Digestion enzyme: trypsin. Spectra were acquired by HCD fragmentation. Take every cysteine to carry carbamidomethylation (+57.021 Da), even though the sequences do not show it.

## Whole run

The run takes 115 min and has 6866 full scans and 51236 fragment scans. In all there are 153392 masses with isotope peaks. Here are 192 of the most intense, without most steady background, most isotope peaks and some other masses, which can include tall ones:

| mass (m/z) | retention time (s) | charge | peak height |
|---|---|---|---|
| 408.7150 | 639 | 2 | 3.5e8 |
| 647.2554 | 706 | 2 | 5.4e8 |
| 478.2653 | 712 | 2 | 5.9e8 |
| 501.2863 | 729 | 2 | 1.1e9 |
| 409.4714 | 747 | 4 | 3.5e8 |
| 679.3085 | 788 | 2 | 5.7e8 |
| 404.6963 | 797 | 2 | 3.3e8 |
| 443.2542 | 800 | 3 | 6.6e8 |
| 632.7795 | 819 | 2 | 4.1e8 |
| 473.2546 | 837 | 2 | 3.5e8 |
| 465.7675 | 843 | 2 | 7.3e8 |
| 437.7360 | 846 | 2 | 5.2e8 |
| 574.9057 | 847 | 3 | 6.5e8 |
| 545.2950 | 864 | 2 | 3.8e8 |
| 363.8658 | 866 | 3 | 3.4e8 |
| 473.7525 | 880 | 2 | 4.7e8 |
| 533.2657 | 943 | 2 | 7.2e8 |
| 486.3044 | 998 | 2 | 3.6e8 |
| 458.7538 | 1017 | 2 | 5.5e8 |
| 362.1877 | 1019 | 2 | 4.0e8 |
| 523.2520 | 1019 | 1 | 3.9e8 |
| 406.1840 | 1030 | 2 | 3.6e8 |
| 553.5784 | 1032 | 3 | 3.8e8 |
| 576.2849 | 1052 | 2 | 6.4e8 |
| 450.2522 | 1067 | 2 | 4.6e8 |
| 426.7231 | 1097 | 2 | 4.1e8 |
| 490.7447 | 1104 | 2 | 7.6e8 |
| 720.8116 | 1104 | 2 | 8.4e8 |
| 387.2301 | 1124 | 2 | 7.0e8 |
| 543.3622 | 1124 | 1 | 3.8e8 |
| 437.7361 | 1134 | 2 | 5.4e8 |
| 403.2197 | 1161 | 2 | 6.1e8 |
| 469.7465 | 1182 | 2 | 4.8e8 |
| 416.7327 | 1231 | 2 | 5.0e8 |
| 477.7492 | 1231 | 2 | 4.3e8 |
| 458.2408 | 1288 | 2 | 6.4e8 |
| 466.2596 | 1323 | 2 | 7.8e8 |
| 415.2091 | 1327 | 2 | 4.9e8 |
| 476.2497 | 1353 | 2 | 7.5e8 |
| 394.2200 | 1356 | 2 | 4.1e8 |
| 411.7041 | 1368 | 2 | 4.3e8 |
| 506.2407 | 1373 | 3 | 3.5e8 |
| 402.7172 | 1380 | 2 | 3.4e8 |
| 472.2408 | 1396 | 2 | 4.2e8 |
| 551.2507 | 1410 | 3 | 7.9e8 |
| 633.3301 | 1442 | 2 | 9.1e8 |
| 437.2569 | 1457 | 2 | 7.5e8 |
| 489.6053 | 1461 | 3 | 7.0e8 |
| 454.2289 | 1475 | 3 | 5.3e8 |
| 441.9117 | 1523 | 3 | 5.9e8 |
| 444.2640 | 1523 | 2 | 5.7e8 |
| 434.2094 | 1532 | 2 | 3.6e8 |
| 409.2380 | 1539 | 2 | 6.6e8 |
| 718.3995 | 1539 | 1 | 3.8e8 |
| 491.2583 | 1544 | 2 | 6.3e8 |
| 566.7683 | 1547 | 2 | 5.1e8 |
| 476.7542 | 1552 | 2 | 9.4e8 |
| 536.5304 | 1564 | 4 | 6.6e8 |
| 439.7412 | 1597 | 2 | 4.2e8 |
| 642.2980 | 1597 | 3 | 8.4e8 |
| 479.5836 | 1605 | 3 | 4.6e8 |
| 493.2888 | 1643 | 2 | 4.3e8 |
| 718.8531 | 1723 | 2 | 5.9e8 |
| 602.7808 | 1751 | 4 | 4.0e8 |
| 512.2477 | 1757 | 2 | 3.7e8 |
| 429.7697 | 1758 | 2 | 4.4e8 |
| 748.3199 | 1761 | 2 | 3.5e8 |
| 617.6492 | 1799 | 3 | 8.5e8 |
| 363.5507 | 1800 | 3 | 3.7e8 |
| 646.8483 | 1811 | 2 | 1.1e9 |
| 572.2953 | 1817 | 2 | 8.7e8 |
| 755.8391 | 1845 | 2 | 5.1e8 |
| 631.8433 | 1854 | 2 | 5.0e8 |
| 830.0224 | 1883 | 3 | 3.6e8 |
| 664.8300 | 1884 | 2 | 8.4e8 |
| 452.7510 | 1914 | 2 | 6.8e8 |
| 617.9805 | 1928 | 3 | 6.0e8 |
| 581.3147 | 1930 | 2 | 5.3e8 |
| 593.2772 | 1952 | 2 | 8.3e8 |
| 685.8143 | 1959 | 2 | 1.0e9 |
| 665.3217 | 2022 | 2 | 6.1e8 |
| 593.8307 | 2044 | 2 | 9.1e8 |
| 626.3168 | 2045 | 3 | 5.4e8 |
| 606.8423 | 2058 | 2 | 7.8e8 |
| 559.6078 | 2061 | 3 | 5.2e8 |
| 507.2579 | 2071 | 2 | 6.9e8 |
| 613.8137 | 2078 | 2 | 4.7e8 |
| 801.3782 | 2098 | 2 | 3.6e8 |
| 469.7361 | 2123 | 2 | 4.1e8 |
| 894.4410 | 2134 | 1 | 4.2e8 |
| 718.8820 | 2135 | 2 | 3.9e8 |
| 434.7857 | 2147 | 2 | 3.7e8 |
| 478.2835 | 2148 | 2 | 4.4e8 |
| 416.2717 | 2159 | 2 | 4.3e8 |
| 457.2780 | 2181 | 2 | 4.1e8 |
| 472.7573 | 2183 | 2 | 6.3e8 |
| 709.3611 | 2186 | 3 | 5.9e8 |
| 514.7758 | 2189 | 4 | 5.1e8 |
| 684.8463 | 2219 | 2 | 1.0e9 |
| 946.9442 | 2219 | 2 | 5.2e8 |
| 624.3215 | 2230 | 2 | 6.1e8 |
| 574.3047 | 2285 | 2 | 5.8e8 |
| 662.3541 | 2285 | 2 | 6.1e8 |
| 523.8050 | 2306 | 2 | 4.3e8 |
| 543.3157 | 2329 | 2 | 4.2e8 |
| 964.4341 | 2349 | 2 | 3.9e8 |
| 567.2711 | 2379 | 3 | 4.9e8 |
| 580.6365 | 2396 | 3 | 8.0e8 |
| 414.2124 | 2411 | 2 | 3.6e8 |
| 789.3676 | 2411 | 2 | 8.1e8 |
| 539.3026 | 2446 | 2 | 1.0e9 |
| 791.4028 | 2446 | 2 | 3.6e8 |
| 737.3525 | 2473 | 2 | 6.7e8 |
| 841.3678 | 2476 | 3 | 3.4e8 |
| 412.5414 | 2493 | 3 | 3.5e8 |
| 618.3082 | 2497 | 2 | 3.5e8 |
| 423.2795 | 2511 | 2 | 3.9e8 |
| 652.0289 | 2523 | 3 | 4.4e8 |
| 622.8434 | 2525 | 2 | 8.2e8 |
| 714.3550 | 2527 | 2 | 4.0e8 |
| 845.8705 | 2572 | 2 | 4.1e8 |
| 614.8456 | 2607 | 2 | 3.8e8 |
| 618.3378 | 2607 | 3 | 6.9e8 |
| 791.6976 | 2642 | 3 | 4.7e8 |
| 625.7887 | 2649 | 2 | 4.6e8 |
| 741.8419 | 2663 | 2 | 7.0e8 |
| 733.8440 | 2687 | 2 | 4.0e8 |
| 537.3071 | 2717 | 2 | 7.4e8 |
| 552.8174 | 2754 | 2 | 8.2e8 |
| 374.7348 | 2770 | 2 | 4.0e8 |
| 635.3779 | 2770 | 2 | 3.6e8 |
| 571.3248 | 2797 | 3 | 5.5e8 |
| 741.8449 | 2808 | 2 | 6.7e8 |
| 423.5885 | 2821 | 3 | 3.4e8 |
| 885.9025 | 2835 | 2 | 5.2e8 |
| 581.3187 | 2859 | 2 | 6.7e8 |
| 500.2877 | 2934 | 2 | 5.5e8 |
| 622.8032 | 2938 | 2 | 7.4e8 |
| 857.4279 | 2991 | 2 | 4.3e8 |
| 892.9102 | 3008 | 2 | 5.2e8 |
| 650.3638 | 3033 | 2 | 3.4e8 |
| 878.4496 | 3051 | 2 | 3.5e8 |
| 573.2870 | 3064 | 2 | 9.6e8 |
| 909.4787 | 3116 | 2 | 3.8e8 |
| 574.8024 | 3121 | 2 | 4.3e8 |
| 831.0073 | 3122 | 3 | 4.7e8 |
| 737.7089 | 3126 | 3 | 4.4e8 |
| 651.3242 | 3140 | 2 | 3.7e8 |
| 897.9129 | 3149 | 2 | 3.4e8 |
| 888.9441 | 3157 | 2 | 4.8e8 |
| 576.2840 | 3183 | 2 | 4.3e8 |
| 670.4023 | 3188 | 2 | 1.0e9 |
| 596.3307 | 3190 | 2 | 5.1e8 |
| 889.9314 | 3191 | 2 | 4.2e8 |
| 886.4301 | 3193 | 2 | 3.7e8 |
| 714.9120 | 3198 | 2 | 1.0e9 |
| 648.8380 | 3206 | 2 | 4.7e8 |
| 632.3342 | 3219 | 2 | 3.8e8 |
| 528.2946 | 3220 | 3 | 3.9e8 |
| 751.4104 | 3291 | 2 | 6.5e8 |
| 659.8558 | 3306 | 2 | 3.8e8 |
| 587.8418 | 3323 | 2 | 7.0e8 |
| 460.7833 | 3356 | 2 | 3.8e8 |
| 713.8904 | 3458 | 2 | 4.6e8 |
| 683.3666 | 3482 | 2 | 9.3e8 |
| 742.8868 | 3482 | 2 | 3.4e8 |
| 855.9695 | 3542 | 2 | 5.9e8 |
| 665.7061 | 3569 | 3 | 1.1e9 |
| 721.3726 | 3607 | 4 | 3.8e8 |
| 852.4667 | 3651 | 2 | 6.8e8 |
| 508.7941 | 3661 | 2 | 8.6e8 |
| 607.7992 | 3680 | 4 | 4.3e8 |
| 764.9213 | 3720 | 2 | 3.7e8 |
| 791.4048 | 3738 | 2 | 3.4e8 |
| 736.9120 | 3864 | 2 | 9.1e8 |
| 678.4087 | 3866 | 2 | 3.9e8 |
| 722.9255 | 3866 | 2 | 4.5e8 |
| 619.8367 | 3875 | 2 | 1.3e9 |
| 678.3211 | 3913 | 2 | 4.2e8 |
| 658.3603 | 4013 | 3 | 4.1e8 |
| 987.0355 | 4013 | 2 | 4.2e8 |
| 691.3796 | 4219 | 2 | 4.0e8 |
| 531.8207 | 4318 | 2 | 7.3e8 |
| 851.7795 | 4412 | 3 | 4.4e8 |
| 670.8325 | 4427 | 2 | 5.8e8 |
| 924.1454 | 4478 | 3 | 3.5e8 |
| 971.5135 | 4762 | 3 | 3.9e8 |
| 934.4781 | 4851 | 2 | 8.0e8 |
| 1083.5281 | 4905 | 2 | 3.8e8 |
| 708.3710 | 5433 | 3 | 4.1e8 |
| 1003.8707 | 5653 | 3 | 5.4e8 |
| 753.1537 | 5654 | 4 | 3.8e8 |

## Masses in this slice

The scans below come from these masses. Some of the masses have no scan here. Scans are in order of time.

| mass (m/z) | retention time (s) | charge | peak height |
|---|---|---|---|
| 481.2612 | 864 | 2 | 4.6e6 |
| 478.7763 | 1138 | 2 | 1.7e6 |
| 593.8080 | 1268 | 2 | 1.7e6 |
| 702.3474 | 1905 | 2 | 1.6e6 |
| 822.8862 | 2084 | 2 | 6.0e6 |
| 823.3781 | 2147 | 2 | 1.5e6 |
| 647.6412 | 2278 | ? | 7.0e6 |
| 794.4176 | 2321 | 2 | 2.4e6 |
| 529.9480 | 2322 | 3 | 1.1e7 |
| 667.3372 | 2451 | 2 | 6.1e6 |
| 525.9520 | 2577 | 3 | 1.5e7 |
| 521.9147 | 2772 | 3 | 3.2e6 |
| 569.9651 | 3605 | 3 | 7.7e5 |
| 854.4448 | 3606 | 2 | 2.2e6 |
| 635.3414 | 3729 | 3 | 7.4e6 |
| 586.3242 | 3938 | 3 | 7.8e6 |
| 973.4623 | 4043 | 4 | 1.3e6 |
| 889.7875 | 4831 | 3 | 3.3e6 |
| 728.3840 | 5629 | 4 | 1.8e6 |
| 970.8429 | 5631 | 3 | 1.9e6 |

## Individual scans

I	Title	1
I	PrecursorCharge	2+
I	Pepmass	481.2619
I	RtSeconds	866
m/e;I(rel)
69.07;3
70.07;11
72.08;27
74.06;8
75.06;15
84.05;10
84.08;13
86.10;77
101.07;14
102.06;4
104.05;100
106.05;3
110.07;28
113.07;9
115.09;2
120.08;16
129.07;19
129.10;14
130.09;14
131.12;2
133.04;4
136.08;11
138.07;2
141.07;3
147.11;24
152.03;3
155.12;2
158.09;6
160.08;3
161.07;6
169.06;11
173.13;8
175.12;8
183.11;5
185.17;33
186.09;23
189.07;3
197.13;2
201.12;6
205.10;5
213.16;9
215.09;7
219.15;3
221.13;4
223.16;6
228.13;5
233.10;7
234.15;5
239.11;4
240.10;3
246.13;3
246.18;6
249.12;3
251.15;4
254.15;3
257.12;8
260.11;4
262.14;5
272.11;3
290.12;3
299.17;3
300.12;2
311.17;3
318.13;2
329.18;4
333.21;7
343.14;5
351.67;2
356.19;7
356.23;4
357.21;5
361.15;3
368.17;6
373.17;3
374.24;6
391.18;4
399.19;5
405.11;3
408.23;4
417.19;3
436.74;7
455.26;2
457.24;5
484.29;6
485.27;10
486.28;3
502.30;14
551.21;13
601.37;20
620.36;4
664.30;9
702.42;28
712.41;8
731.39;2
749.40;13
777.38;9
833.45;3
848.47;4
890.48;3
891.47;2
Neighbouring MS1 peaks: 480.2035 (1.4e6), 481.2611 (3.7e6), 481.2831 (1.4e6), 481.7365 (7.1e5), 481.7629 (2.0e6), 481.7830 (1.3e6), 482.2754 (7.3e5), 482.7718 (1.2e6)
Sequence: AGMTVQQVK
How sure: near certain, 99%
Identified fragments: 72.08 (V immonium), 74.06 (T immonium), 84.05 (Q-NH3 immonium), 84.08 (K-NH3 immonium), 101.07 (a2), 104.05 (M immonium), 129.07 (b2), 129.10 (y1-H2O), 130.09 (y1-NH3), 147.11 (y1), 246.18 (y2), 260.11 (b3), 272.11 (internal-GMT-H2O), 290.12 (internal-GMT), 311.17 (internal-TVQ-H2O), 329.18 (internal-TVQ), 343.14 (b4-H2O), 356.19 (internal-VQQ), 356.23 (y3-H2O), 357.21 (y3-NH3), 361.15 (b4), 374.24 (y3), 408.23 (y7-H2O²⁺), 436.74 (y8-H2O²⁺), 455.26 (internal-VQQV), 457.24 (internal-TVQQ), 484.29 (y4-H2O), 485.27 (y4-NH3), 502.30 (y4), 601.37 (y5), 702.42 (y6), 833.45 (y7), 890.48 (y8)

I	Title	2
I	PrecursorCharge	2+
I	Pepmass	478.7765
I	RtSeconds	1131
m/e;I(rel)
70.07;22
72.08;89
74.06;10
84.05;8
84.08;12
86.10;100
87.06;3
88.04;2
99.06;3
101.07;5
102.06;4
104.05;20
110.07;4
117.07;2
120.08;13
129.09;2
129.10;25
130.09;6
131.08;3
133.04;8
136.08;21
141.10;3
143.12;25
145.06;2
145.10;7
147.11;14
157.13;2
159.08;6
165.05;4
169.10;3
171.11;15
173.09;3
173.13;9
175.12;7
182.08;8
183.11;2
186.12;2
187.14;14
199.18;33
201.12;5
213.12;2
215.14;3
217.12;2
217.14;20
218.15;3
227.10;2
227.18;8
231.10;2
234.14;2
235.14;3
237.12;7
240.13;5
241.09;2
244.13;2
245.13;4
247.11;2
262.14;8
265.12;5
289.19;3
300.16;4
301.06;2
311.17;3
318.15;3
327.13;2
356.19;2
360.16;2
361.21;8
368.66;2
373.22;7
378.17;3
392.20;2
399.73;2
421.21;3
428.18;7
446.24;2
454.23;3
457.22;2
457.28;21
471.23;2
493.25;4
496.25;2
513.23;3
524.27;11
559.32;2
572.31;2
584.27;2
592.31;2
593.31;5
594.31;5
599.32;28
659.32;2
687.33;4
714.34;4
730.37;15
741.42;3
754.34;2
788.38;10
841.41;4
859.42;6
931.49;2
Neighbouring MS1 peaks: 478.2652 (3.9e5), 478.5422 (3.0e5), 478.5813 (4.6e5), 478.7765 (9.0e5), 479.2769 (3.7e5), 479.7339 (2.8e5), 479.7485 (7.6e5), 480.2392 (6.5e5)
Sequence: LLSADPAAAK
How sure: near certain, 99%
Identified fragments: 70.07 (P immonium), 84.08 (K-NH3 immonium), 86.10 (L/I immonium), 88.04 (D immonium), 129.10 (y1-H2O), 130.09 (y1-NH3), 147.11 (y1), 199.18 (a2), 201.12 (y2-NH3), 218.15 (y2), 227.18 (b2), 240.13 (internal-PAA), 289.19 (y3), 311.17 (internal-PAAA), 457.28 (y5), 572.31 (y6), 730.37 (y8)
Further peaks fit a co-eluting peptide: VATYYVDK, 2+, precursor 479.75. Ions: 171.11 (b2), 262.14 (y2), 361.21 (y3), 524.27 (y4), 687.33 (y5), 788.38 (y6), 859.42 (y7)

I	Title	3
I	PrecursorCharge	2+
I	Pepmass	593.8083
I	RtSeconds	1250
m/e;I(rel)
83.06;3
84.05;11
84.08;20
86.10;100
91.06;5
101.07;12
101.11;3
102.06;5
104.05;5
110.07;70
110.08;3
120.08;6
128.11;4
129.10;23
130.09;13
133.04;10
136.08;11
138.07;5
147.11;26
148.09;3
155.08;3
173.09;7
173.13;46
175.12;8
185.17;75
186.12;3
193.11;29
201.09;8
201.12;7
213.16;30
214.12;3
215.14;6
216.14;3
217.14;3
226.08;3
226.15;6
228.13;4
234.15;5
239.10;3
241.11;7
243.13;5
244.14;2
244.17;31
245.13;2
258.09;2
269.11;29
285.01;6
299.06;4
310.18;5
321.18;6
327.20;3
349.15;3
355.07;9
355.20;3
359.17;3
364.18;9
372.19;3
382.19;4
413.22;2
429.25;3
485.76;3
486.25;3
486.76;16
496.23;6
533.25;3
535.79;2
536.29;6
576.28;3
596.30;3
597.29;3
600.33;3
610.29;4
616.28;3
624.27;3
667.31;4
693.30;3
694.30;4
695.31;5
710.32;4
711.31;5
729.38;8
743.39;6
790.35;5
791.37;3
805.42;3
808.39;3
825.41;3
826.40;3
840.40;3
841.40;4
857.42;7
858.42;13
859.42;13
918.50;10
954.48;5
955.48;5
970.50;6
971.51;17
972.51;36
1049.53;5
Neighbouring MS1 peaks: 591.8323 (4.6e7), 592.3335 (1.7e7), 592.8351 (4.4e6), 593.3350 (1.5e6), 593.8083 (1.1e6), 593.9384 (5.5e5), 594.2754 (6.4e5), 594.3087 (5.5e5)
Sequence: HMLNVYGQPK
How sure: near certain, 99%
Identified fragments: 84.05 (Q-NH3 immonium), 84.08 (K-NH3 immonium), 86.10 (L/I immonium), 101.07 (Q immonium), 101.11 (K immonium), 104.05 (M immonium), 110.07 (H immonium), 129.10 (y1-H2O), 130.09 (y1-NH3), 136.08 (Y immonium), 147.11 (y1), 226.15 (y2-H2O), 241.11 (a2), 244.17 (y2), 269.11 (b2), 327.20 (internal-LNV), 349.15 (internal-YGQ), 355.20 (y3-NH3), 359.17 (internal-MLN), 364.18 (b3-H2O), 382.19 (b3), 429.25 (y4), 496.23 (b4), 805.42 (y7), 918.50 (y8)

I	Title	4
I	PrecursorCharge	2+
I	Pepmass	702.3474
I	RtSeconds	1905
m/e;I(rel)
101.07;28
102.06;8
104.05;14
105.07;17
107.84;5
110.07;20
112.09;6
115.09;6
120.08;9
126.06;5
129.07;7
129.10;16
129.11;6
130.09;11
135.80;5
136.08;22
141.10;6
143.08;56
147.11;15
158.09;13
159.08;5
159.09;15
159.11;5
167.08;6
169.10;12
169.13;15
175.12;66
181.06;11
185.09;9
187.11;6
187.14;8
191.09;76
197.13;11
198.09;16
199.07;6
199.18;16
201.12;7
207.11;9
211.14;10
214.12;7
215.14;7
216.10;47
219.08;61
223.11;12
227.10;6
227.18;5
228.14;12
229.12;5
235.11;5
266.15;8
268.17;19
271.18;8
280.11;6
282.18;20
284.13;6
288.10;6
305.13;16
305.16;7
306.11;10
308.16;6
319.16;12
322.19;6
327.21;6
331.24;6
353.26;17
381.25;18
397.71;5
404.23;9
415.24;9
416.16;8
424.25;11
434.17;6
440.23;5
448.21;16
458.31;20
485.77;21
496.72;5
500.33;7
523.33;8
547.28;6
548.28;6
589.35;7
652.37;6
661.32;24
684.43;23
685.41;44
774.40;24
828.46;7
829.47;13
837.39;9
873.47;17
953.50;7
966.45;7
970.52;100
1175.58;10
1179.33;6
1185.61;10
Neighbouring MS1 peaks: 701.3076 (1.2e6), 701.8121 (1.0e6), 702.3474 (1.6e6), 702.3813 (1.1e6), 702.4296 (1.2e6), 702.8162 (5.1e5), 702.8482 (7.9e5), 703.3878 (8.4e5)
Sequence: SMSQPVLNVEGDK
How sure: near certain, 99%
Identified fragments: 101.07 (Q immonium), 102.06 (E immonium), 104.05 (M immonium), 129.10 (y1-H2O), 130.09 (y1-NH3), 147.11 (y1), 191.09 (a2), 219.08 (b2), 288.10 (b3-H2O), 306.11 (b3), 319.16 (y3), 327.21 (internal-VLN), 416.16 (b4-H2O), 424.25 (internal-PVLN), 434.17 (b4), 448.21 (y4), 485.77 (y9²⁺), 523.33 (internal-PVLNV), 547.28 (y5), 652.37 (internal-PVLNVE), 661.32 (y6), 774.40 (y7), 873.47 (y8), 953.50 (y9-NH3), 970.52 (y9), 1185.61 (y11)

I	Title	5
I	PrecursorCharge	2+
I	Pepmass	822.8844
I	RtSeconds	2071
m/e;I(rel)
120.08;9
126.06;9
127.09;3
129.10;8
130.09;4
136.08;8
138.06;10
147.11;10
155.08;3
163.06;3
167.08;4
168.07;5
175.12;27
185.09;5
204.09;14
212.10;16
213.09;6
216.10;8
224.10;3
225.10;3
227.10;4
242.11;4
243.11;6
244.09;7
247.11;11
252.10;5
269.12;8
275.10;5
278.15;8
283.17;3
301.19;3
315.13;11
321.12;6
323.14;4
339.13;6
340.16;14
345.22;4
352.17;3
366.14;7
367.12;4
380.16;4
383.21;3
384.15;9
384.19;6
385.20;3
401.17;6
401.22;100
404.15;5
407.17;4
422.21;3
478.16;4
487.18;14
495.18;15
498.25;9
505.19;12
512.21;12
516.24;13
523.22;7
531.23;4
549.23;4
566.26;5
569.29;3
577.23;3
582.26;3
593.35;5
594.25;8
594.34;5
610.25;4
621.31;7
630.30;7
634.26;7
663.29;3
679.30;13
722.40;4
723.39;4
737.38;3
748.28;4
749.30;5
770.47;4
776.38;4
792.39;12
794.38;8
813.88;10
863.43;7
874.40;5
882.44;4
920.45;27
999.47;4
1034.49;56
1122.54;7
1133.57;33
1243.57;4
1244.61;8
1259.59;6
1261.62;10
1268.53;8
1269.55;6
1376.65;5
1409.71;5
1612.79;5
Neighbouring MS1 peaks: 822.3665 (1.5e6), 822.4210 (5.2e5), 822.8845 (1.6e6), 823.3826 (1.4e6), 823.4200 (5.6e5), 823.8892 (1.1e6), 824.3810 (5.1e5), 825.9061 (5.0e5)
Sequence: DGPNQVNGALYDPER
How sure: near certain, 99%
Identified fragments: 127.09 (internal-GP-CO), 136.08 (Y immonium), 155.08 (internal-GP), 175.12 (y1), 185.09 (internal-DP-CO), 212.10 (internal-PN), 213.09 (internal-DP), 227.10 (internal-PE), 242.11 (a3), 243.11 (internal-NQ), 252.10 (b3-H2O), 269.12 (internal-GPN), 340.16 (internal-PNQ), 366.14 (b4-H2O), 367.12 (b4-NH3), 383.21 (y3-H2O), 384.15 (b4), 384.19 (y3-NH3), 401.22 (y3), 495.18 (b5-NH3), 505.19 (internal-YDPE), 512.21 (b5), 516.24 (y4), 594.25 (b6-NH3), 679.30 (y5), 792.39 (y6), 813.88 (prec-H2O²⁺), 863.43 (y7), 920.45 (y8), 1034.49 (y9), 1133.57 (y10), 1261.62 (y11)

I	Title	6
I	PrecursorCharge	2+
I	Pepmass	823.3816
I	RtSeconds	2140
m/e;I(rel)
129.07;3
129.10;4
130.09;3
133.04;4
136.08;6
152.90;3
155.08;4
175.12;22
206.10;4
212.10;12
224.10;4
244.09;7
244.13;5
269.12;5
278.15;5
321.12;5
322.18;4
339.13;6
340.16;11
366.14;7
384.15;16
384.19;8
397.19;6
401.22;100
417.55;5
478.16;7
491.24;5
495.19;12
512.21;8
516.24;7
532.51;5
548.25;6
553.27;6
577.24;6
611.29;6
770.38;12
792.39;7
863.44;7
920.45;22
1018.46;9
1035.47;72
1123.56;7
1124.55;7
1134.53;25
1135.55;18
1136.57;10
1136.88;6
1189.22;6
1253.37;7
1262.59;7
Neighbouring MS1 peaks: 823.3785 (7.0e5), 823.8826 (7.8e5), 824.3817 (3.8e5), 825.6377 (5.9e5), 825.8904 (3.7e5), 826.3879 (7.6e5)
Relative to scan 5, the neutral mass is about 0.99 Da heavier. The peaks in common include scan 5's b4, b5, y1, y3, y4, y6, y7 and y8. Shifted by that mass: scan 5's y9 to 1035.47.
Sequence: DGPNQVN[Deamidated]GALYDPER
How sure: near certain, 99%
Identified fragments: 129.07 (internal-GA), 136.08 (Y immonium), 155.08 (internal-GP), 175.12 (y1), 212.10 (internal-PN), 244.09 (internal-N[Deamidated]GA), 269.12 (internal-GPN), 340.16 (internal-PNQ), 366.14 (b4-H2O), 384.15 (b4), 384.19 (y3-NH3), 397.19 (internal-GPNQ), 401.22 (y3), 495.19 (b5-NH3), 512.21 (b5), 516.24 (y4), 611.29 (b6), 792.39 (y6), 863.44 (y7), 920.45 (y8), 1018.46 (y9-NH3), 1035.47 (y9), 1134.53 (y10), 1262.59 (y11)

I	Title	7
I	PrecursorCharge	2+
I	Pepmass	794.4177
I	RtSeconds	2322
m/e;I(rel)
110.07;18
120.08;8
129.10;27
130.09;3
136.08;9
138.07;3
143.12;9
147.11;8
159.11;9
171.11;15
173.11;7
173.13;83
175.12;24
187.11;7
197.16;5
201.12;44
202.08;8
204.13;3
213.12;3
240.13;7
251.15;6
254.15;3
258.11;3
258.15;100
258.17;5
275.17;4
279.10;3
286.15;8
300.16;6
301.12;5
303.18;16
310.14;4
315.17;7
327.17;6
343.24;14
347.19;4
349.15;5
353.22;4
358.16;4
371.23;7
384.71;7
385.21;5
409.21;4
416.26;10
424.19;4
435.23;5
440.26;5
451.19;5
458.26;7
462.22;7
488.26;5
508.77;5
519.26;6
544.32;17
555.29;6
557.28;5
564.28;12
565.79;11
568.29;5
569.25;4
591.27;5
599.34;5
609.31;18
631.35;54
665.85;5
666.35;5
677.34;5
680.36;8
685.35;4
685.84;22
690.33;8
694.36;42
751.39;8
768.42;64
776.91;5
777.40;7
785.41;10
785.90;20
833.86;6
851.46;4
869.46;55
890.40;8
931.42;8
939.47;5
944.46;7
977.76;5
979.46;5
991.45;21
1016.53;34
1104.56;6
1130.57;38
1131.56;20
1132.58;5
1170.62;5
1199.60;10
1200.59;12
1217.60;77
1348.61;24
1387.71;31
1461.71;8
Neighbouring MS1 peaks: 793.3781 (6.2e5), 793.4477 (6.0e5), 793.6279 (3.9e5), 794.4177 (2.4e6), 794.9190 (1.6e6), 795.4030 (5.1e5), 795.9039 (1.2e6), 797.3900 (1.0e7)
Sequence: SIGLSNFTHSQIQR
How sure: near certain, 99%
Identified fragments: 110.07 (H immonium), 120.08 (F immonium), 143.12 (internal-IG-CO), 171.11 (internal-IG), 173.13 (a2), 175.12 (y1), 201.12 (b2), 202.08 (internal-SN), 240.13 (b3-H2O), 258.15 (b3), 286.15 (y2-NH3), 303.18 (y2), 315.17 (internal-LSN), 343.24 (a4), 349.15 (internal-SNF), 353.22 (b4-H2O), 371.23 (b4), 416.26 (y3), 435.23 (y7²⁺), 440.26 (b5-H2O), 458.26 (b5), 508.77 (y8²⁺), 544.32 (y4), 555.29 (b6-NH3), 557.28 (y9-NH3²⁺), 565.79 (y9²⁺), 609.31 (y10²⁺), 631.35 (y5), 665.85 (y11²⁺), 666.35 (y11²⁺ 13C), 685.35 (y12-H2O²⁺), 685.84 (y12-NH3²⁺), 694.36 (y12²⁺), 751.39 (y6-NH3), 768.42 (y6), 785.41 (prec-H2O²⁺), 785.90 (prec-NH3²⁺), 851.46 (y7-H2O), 869.46 (y7), 939.47 (b9-H2O), 1016.53 (y8), 1130.57 (y9), 1199.60 (y10-H2O), 1200.59 (y10-NH3), 1217.60 (y10), 1387.71 (y12)

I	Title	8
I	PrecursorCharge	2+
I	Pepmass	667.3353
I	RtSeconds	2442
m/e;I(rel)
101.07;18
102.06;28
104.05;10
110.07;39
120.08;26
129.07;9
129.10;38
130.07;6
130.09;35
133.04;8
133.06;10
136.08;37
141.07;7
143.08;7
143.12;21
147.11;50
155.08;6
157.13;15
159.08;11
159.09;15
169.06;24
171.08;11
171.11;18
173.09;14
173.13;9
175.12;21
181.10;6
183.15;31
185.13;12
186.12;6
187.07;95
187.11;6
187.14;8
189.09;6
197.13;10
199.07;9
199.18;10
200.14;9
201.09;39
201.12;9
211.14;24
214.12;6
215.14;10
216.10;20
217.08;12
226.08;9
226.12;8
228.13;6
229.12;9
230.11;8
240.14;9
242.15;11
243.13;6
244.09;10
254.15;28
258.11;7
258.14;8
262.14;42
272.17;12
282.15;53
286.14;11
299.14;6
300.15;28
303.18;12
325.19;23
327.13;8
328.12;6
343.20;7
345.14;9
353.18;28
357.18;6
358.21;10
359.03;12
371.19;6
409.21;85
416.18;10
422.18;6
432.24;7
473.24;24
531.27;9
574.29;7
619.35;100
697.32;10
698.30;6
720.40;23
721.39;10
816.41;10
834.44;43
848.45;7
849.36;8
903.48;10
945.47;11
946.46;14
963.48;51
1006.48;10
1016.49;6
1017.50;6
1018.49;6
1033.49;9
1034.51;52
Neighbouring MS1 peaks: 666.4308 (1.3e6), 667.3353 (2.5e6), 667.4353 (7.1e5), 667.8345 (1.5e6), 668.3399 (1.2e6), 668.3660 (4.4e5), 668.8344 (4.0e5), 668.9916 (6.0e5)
Sequence: EGLAENTPIFDK
How sure: near certain, 99%
Identified fragments: 102.06 (a1), 120.08 (F immonium), 129.10 (y1-H2O), 130.09 (y1-NH3), 143.12 (internal-GL-CO), 147.11 (y1), 157.13 (internal-LA-CO), 159.08 (a2), 169.06 (b2-H2O), 171.11 (internal-GL), 173.09 (internal-AE-CO), 183.15 (internal-PI-CO), 185.13 (internal-LA), 187.07 (b2), 201.09 (internal-AE), 211.14 (internal-PI), 216.10 (internal-NT), 226.08 (internal-EN-H2O), 242.15 (internal-GLA), 244.09 (internal-EN), 262.14 (y2), 282.15 (b3-H2O), 300.15 (b3), 327.13 (internal-ENT-H2O), 343.20 (a4), 345.14 (internal-ENT), 353.18 (b4-H2O), 358.21 (internal-PIF), 371.19 (b4), 409.21 (y3), 416.18 (internal-AENT), 473.24 (y8-H2O²⁺), 619.35 (y5), 697.32 (b7-H2O), 698.30 (b7-NH3), 720.40 (y6), 816.41 (y7-H2O), 834.44 (y7), 945.47 (y8-H2O), 946.46 (y8-NH3), 963.48 (y8), 1016.49 (y9-H2O), 1017.50 (y9-NH3), 1034.51 (y9)

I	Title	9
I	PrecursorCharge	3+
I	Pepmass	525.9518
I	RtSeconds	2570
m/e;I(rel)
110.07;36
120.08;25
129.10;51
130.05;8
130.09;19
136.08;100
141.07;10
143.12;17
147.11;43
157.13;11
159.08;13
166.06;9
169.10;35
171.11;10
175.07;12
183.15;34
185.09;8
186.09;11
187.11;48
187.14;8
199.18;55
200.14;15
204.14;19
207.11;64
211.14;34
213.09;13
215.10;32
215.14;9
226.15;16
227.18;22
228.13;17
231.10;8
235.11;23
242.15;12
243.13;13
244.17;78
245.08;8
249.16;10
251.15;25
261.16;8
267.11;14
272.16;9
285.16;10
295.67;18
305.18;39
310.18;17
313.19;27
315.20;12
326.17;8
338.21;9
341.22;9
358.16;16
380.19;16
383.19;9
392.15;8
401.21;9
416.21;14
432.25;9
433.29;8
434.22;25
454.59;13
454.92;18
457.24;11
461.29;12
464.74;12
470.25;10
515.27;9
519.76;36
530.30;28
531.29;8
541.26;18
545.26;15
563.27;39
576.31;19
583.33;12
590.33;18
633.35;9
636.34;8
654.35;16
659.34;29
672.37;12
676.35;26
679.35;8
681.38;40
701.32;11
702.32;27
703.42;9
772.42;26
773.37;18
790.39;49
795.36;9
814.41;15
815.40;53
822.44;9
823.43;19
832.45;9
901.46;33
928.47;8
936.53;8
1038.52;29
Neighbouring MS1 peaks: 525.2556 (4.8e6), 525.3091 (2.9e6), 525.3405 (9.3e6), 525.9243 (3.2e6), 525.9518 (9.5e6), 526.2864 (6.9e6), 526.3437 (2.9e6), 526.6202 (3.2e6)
Sequence: VDPIIHELEGGTAPK
How sure: near certain, 99%
Identified fragments: 110.07 (H immonium), 129.10 (y1-H2O), 130.09 (y1-NH3), 147.11 (y1), 187.11 (a2), 215.10 (b2), 226.15 (y2-H2O), 228.13 (y5-H2O²⁺), 244.17 (y2), 315.20 (y3), 326.17 (internal-DPI), 380.19 (internal-IHE), 454.59 (y13³⁺), 454.92 (y13³⁺ 13C), 461.29 (internal-PIIH), 519.76 (y10²⁺), 530.30 (y6), 576.31 (y11²⁺), 590.33 (internal-PIIHE), 659.34 (y7), 672.37 (y13-H2O²⁺), 681.38 (y13²⁺), 703.42 (internal-PIIHEL), 772.42 (y8), 901.46 (y9), 1038.52 (y10)

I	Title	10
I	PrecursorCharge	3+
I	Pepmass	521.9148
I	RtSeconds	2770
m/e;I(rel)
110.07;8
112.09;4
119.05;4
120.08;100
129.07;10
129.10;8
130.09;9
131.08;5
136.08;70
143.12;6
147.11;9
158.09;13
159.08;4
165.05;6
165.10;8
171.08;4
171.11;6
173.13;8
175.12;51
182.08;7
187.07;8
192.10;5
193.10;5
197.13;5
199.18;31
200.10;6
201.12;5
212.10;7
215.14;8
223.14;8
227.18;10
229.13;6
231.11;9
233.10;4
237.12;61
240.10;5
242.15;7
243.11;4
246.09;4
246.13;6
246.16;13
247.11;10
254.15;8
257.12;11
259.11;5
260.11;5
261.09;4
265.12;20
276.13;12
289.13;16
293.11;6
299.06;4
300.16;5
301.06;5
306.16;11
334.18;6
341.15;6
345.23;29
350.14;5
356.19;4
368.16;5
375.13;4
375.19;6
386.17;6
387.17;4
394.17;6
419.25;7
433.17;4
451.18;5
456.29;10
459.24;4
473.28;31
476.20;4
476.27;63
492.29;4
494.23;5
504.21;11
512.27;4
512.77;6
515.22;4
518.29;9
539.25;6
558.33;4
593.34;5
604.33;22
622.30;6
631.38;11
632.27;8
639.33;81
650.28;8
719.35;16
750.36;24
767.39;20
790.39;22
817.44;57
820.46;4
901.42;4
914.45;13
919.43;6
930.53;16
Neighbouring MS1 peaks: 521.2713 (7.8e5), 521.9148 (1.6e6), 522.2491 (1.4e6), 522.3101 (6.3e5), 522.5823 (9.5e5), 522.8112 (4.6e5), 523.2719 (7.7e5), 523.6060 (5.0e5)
Sequence: GTLQNMEADMQVAR
How sure: near certain, 99%
Identified fragments: 112.09 (R-NH3 immonium), 131.08 (a2), 158.09 (y1-NH3), 159.08 (b2), 175.12 (y1), 229.13 (y2-NH3), 246.16 (y2), 254.15 (b3-H2O), 345.23 (y3), 473.28 (y4), 604.33 (y5), 719.35 (y6), 790.39 (y7), 901.42 (y8-H2O), 919.43 (y8)
Further peaks fit a co-eluting peptide: TYEGAQFQYGIMR, 3+, precursor 521.91. Ions: 265.12 (b2), 306.16 (y2), 419.25 (y3), 451.18 (b4), 476.27 (y4), 639.33 (y5), 650.28 (b6), 767.39 (y6), 914.45 (y7)

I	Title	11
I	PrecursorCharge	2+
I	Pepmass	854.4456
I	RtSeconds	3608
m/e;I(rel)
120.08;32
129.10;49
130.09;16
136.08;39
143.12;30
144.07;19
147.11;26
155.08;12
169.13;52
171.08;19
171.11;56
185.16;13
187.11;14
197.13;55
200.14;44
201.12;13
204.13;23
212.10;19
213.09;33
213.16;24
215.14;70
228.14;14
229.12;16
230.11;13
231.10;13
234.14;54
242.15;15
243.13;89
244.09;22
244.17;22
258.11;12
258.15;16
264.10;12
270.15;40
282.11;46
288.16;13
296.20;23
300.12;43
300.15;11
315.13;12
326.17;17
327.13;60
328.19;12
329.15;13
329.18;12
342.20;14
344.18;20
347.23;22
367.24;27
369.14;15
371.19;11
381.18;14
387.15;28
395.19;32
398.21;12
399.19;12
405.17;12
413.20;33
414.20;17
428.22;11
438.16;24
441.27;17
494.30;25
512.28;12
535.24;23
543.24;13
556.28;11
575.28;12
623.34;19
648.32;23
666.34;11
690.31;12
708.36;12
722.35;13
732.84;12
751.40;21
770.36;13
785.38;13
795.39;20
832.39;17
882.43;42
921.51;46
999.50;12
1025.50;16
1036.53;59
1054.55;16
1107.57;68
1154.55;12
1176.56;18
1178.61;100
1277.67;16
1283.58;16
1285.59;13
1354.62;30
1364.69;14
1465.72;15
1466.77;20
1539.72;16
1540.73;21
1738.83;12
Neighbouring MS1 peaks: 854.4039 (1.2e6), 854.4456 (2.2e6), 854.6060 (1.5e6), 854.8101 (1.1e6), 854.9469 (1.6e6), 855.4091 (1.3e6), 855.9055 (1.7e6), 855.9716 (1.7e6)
Sequence: LETSVAADGLQEFISK
How sure: near certain, 99%
Identified fragments: 120.08 (F immonium), 129.10 (y1-H2O), 130.09 (y1-NH3), 147.11 (y1), 215.14 (a2), 234.14 (y2), 242.15 (internal-VAA), 243.13 (b2), 244.09 (internal-ADG), 258.11 (internal-AAD), 258.15 (internal-SVA), 270.15 (internal-TSV-H2O), 288.16 (internal-TSV), 315.13 (internal-AADG), 326.17 (b3-H2O), 329.18 (internal-SVAA), 344.18 (b3), 347.23 (y3), 371.19 (internal-LQE), 413.20 (b4-H2O), 414.20 (internal-DGLQ), 428.22 (internal-GLQE), 512.28 (b5-H2O), 623.34 (y5), 751.40 (y6), 921.51 (y8), 1036.53 (y9), 1107.57 (y10), 1178.61 (y11), 1277.67 (y12)

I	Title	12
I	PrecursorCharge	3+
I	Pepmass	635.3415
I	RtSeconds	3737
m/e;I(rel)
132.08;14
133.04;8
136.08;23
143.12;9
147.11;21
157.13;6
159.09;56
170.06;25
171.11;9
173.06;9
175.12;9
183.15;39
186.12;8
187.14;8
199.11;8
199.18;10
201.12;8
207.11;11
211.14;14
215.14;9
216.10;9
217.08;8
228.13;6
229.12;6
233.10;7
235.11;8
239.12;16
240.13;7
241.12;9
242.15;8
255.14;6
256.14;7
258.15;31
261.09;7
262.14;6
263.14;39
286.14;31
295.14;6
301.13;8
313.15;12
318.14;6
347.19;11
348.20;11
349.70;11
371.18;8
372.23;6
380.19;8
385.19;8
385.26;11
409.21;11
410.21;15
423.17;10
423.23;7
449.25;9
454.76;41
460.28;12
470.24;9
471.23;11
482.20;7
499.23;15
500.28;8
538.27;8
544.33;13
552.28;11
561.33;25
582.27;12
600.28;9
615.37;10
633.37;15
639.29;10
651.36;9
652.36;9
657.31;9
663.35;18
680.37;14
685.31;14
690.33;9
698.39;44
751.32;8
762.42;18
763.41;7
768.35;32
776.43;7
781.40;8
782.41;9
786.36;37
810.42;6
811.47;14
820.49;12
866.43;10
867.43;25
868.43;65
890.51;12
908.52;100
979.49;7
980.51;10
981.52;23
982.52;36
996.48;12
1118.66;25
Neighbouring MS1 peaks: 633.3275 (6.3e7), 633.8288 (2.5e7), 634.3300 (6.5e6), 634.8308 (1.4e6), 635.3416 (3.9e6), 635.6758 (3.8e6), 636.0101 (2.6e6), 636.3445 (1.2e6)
Sequence: WPTNWTPIPIHTLAEK
How sure: near certain, 99%
Identified fragments: 147.11 (y1), 159.09 (W immonium), 256.14 (a2), 258.15 (y2-H2O), 295.14 (internal-PTN-H2O), 313.15 (internal-PTN), 347.19 (y3), 348.20 (internal-PIH), 349.70 (y6²⁺), 385.19 (b3), 423.23 (internal-HTLA), 449.25 (internal-PIHT), 454.76 (y8²⁺), 460.28 (y4), 471.23 (a4), 482.20 (b4-NH3), 499.23 (b4), 600.28 (internal-PTNWT), 633.37 (internal-PIHTLA), 663.35 (b11-H2O²⁺), 680.37 (y6-H2O), 685.31 (b5), 698.39 (y6), 768.35 (b6-H2O), 786.36 (b6), 811.47 (y7), 890.51 (y8-H2O), 908.52 (y8), 1118.66 (y10)

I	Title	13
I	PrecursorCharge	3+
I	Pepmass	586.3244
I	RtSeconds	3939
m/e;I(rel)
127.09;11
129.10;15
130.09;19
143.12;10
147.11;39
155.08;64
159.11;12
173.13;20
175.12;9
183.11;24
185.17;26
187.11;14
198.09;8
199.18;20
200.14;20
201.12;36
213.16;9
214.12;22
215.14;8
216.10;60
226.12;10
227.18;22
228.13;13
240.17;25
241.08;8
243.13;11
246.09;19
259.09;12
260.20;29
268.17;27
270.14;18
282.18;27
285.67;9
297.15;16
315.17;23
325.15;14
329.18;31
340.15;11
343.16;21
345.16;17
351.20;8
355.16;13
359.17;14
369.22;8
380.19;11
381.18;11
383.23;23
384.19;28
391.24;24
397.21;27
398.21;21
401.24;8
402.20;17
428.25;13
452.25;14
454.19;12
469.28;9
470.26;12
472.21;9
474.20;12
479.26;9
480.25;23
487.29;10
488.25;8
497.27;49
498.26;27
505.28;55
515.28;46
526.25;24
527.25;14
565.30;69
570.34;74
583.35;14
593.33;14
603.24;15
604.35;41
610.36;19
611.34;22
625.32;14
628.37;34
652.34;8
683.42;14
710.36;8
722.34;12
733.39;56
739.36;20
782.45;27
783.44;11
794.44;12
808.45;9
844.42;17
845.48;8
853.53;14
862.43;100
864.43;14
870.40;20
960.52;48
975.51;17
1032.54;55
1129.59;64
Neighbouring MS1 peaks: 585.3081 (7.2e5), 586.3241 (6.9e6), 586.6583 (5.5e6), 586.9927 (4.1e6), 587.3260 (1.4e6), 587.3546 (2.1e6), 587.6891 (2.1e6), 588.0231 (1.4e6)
Sequence: LSVTNIPGIEEVNMIK
How sure: near certain, 99%
Identified fragments: 127.09 (internal-PG-CO), 129.10 (y1-H2O), 130.09 (y1-NH3), 147.11 (y1), 155.08 (internal-PG), 159.11 (internal-SV-CO), 173.13 (a2), 183.11 (b2-H2O), 187.11 (internal-SV), 198.09 (internal-TN-H2O), 200.14 (internal-NI-CO), 201.12 (b2), 214.12 (internal-VN), 215.14 (internal-IE-CO), 216.10 (internal-TN), 228.13 (internal-NI), 241.08 (internal-EE-H2O), 243.13 (internal-IE), 246.09 (internal-NM), 259.09 (internal-EE), 260.20 (y2), 268.17 (internal-IPG), 282.18 (b3-H2O), 297.15 (internal-VTN-H2O), 315.17 (internal-VTN), 325.15 (internal-EVN-H2O), 329.18 (internal-TNI), 343.16 (internal-EVN), 345.16 (internal-VNM), 359.17 (internal-NMI), 383.23 (b4-H2O), 391.24 (y3), 397.21 (internal-PGIE), 401.24 (b4), 402.20 (internal-SVTN), 428.25 (internal-VTNI), 472.21 (internal-EEVN), 474.20 (internal-EVNM), 497.27 (b5-H2O), 498.26 (b5-NH3), 505.28 (y4), 515.28 (b5), 526.25 (internal-PGIEE), 565.30 (y10²⁺), 604.35 (y5), 610.36 (b6-H2O), 611.34 (b6-NH3), 625.32 (internal-PGIEEV), 628.37 (b6), 733.39 (y6), 782.45 (b8), 844.42 (y7-H2O), 862.43 (y7), 975.51 (y8), 1032.54 (y9), 1129.59 (y10)

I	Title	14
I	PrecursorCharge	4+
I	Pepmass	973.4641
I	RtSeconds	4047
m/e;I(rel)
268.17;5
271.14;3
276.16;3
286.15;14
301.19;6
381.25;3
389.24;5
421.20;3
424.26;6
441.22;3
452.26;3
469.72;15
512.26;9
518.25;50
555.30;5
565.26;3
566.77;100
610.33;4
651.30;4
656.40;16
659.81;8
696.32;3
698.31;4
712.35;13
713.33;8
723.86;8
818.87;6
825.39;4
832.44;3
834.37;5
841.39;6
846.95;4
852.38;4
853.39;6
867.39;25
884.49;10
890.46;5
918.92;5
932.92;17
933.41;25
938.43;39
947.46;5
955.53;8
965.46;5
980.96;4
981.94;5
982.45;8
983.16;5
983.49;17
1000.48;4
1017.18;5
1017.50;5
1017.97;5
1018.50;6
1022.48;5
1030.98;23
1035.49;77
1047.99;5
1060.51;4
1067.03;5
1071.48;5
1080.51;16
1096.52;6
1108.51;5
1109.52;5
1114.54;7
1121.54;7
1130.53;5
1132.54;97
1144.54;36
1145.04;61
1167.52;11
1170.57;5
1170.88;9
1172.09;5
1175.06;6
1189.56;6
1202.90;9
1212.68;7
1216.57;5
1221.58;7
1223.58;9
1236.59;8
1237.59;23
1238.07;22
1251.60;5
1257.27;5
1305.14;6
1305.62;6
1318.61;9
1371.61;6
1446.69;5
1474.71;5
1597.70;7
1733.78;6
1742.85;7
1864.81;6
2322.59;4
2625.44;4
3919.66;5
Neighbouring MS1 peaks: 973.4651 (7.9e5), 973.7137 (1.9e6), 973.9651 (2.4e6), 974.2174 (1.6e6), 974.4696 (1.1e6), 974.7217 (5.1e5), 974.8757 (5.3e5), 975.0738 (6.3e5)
Sequence: VWPPPENESTLSDFGPQHMPVVQWPPPEAEAHER
How sure: very likely, 90%
Identified fragments: 286.15 (b2), 424.26 (internal-PVVQ), 441.22 (y3), 469.72 (y8²⁺), 512.26 (y4), 518.25 (y9²⁺), 566.77 (y10²⁺), 610.33 (internal-PVVQW), 651.30 (y11-NH3²⁺), 659.81 (y11²⁺), 712.35 (y6), 841.39 (y7), 938.43 (y8), 1035.49 (y9), 1060.51 (y18-H2O²⁺), 1109.52 (y19-NH3²⁺), 1114.54 (y10-H2O), 1132.54 (y10), 1318.61 (y11), 1446.69 (y12)

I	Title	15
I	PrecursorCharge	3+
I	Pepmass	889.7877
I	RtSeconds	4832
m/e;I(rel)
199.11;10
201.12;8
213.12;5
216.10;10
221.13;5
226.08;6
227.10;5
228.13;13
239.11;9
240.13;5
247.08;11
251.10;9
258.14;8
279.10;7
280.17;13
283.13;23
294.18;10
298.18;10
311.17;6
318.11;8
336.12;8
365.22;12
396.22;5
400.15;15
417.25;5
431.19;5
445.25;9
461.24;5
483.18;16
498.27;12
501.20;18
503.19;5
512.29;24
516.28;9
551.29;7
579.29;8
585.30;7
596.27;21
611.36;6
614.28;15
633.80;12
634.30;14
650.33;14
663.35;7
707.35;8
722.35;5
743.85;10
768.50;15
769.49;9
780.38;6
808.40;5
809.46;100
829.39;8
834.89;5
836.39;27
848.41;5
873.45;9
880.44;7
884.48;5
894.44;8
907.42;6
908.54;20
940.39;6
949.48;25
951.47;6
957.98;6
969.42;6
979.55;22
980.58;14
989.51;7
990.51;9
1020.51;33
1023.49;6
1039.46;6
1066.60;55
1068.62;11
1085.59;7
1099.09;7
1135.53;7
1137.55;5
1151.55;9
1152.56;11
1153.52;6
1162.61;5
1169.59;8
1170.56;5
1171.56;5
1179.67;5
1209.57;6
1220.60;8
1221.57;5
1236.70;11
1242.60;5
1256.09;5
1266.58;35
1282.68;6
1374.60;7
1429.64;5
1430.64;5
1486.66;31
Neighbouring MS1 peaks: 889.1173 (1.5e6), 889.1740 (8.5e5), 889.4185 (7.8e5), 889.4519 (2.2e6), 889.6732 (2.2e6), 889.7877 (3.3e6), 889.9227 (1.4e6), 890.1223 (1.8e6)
Sequence: INVDHAGELAMDYGISAVPTVFAFK selected as M+2
How sure: near certain, 99%
Identified fragments: 199.11 (internal-PT), 201.12 (internal-IS), 228.13 (b2), 240.13 (internal-GIS-H2O), 247.08 (internal-MD), 251.10 (internal-DY-CO), 258.14 (internal-GIS), 279.10 (internal-DY), 280.17 (internal-VPT-H2O), 294.18 (y2), 298.18 (internal-VPT), 318.11 (internal-AMD), 336.12 (internal-DYG), 365.22 (y3), 396.22 (y7-H2O²⁺), 431.19 (internal-LAMD), 445.25 (internal-PTVF), 512.29 (y4), 516.28 (internal-PTVFA), 551.29 (a5), 579.29 (b5), 611.36 (y5), 633.80 (b12²⁺), 634.30 (b12²⁺ 13C), 650.33 (b6), 663.35 (internal-PTVFAF), 707.35 (b7), 808.40 (a8), 809.46 (y7), 834.89 (b16-H2O²⁺), 836.39 (b8), 949.48 (b9), 979.55 (y9), 1020.51 (b10), 1066.60 (y10), 1151.55 (b11), 1152.56 (b11 13C), 1179.67 (y11), 1236.70 (y12), 1266.58 (b12), 1429.64 (b13), 1430.64 (b13 13C), 1486.66 (b14)

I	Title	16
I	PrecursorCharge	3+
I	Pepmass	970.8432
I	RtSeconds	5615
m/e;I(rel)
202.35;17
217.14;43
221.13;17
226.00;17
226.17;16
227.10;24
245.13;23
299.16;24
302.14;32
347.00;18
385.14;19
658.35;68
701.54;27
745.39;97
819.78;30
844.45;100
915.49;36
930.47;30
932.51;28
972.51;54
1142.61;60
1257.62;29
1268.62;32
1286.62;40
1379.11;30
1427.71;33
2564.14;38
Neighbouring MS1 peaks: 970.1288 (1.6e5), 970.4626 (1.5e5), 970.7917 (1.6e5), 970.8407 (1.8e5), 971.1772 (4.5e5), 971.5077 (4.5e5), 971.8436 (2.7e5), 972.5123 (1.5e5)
Sequence: MLTEAAEGLIHNFILDGLQVSPSGLER
How sure: very likely, 90%
Identified fragments: 217.14 (a2), 245.13 (b2), 302.14 (internal-TEA), 658.35 (y6), 745.39 (y7), 844.45 (y8), 972.51 (y9), 1142.61 (y11), 1257.62 (y12), 1427.71 (b13)

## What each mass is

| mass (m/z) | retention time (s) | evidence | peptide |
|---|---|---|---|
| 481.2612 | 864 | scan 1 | AGMTVQQVK |
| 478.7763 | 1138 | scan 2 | LLSADPAAAK |
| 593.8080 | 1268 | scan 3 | HMLNVYGQPK |
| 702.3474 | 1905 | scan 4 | SMSQPVLNVEGDK |
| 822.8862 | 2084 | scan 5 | DGPNQVNGALYDPER |
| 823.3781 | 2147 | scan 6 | DGPNQVN[Deamidated]GALYDPER |
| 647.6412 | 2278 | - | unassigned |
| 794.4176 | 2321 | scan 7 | SIGLSNFTHSQIQR |
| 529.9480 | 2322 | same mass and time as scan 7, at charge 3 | SIGLSNFTHSQIQR |
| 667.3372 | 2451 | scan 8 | EGLAENTPIFDK |
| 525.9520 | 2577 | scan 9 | VDPIIHELEGGTAPK |
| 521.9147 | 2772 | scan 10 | GTLQNMEADMQVAR |
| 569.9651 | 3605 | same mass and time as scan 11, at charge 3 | LETSVAADGLQEFISK |
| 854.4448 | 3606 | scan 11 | LETSVAADGLQEFISK |
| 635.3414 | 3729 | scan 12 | WPTNWTPIPIHTLAEK |
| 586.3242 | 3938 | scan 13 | LSVTNIPGIEEVNMIK |
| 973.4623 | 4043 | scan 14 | VWPPPENESTLSDFGPQHMPVVQWPPPEAEAHER |
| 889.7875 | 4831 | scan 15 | INVDHAGELAMDYGISAVPTVFAFK selected as M+2 |
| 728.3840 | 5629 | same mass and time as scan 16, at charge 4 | MLTEAAEGLIHNFILDGLQVSPSGLER |
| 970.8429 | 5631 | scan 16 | MLTEAAEGLIHNFILDGLQVSPSGLER |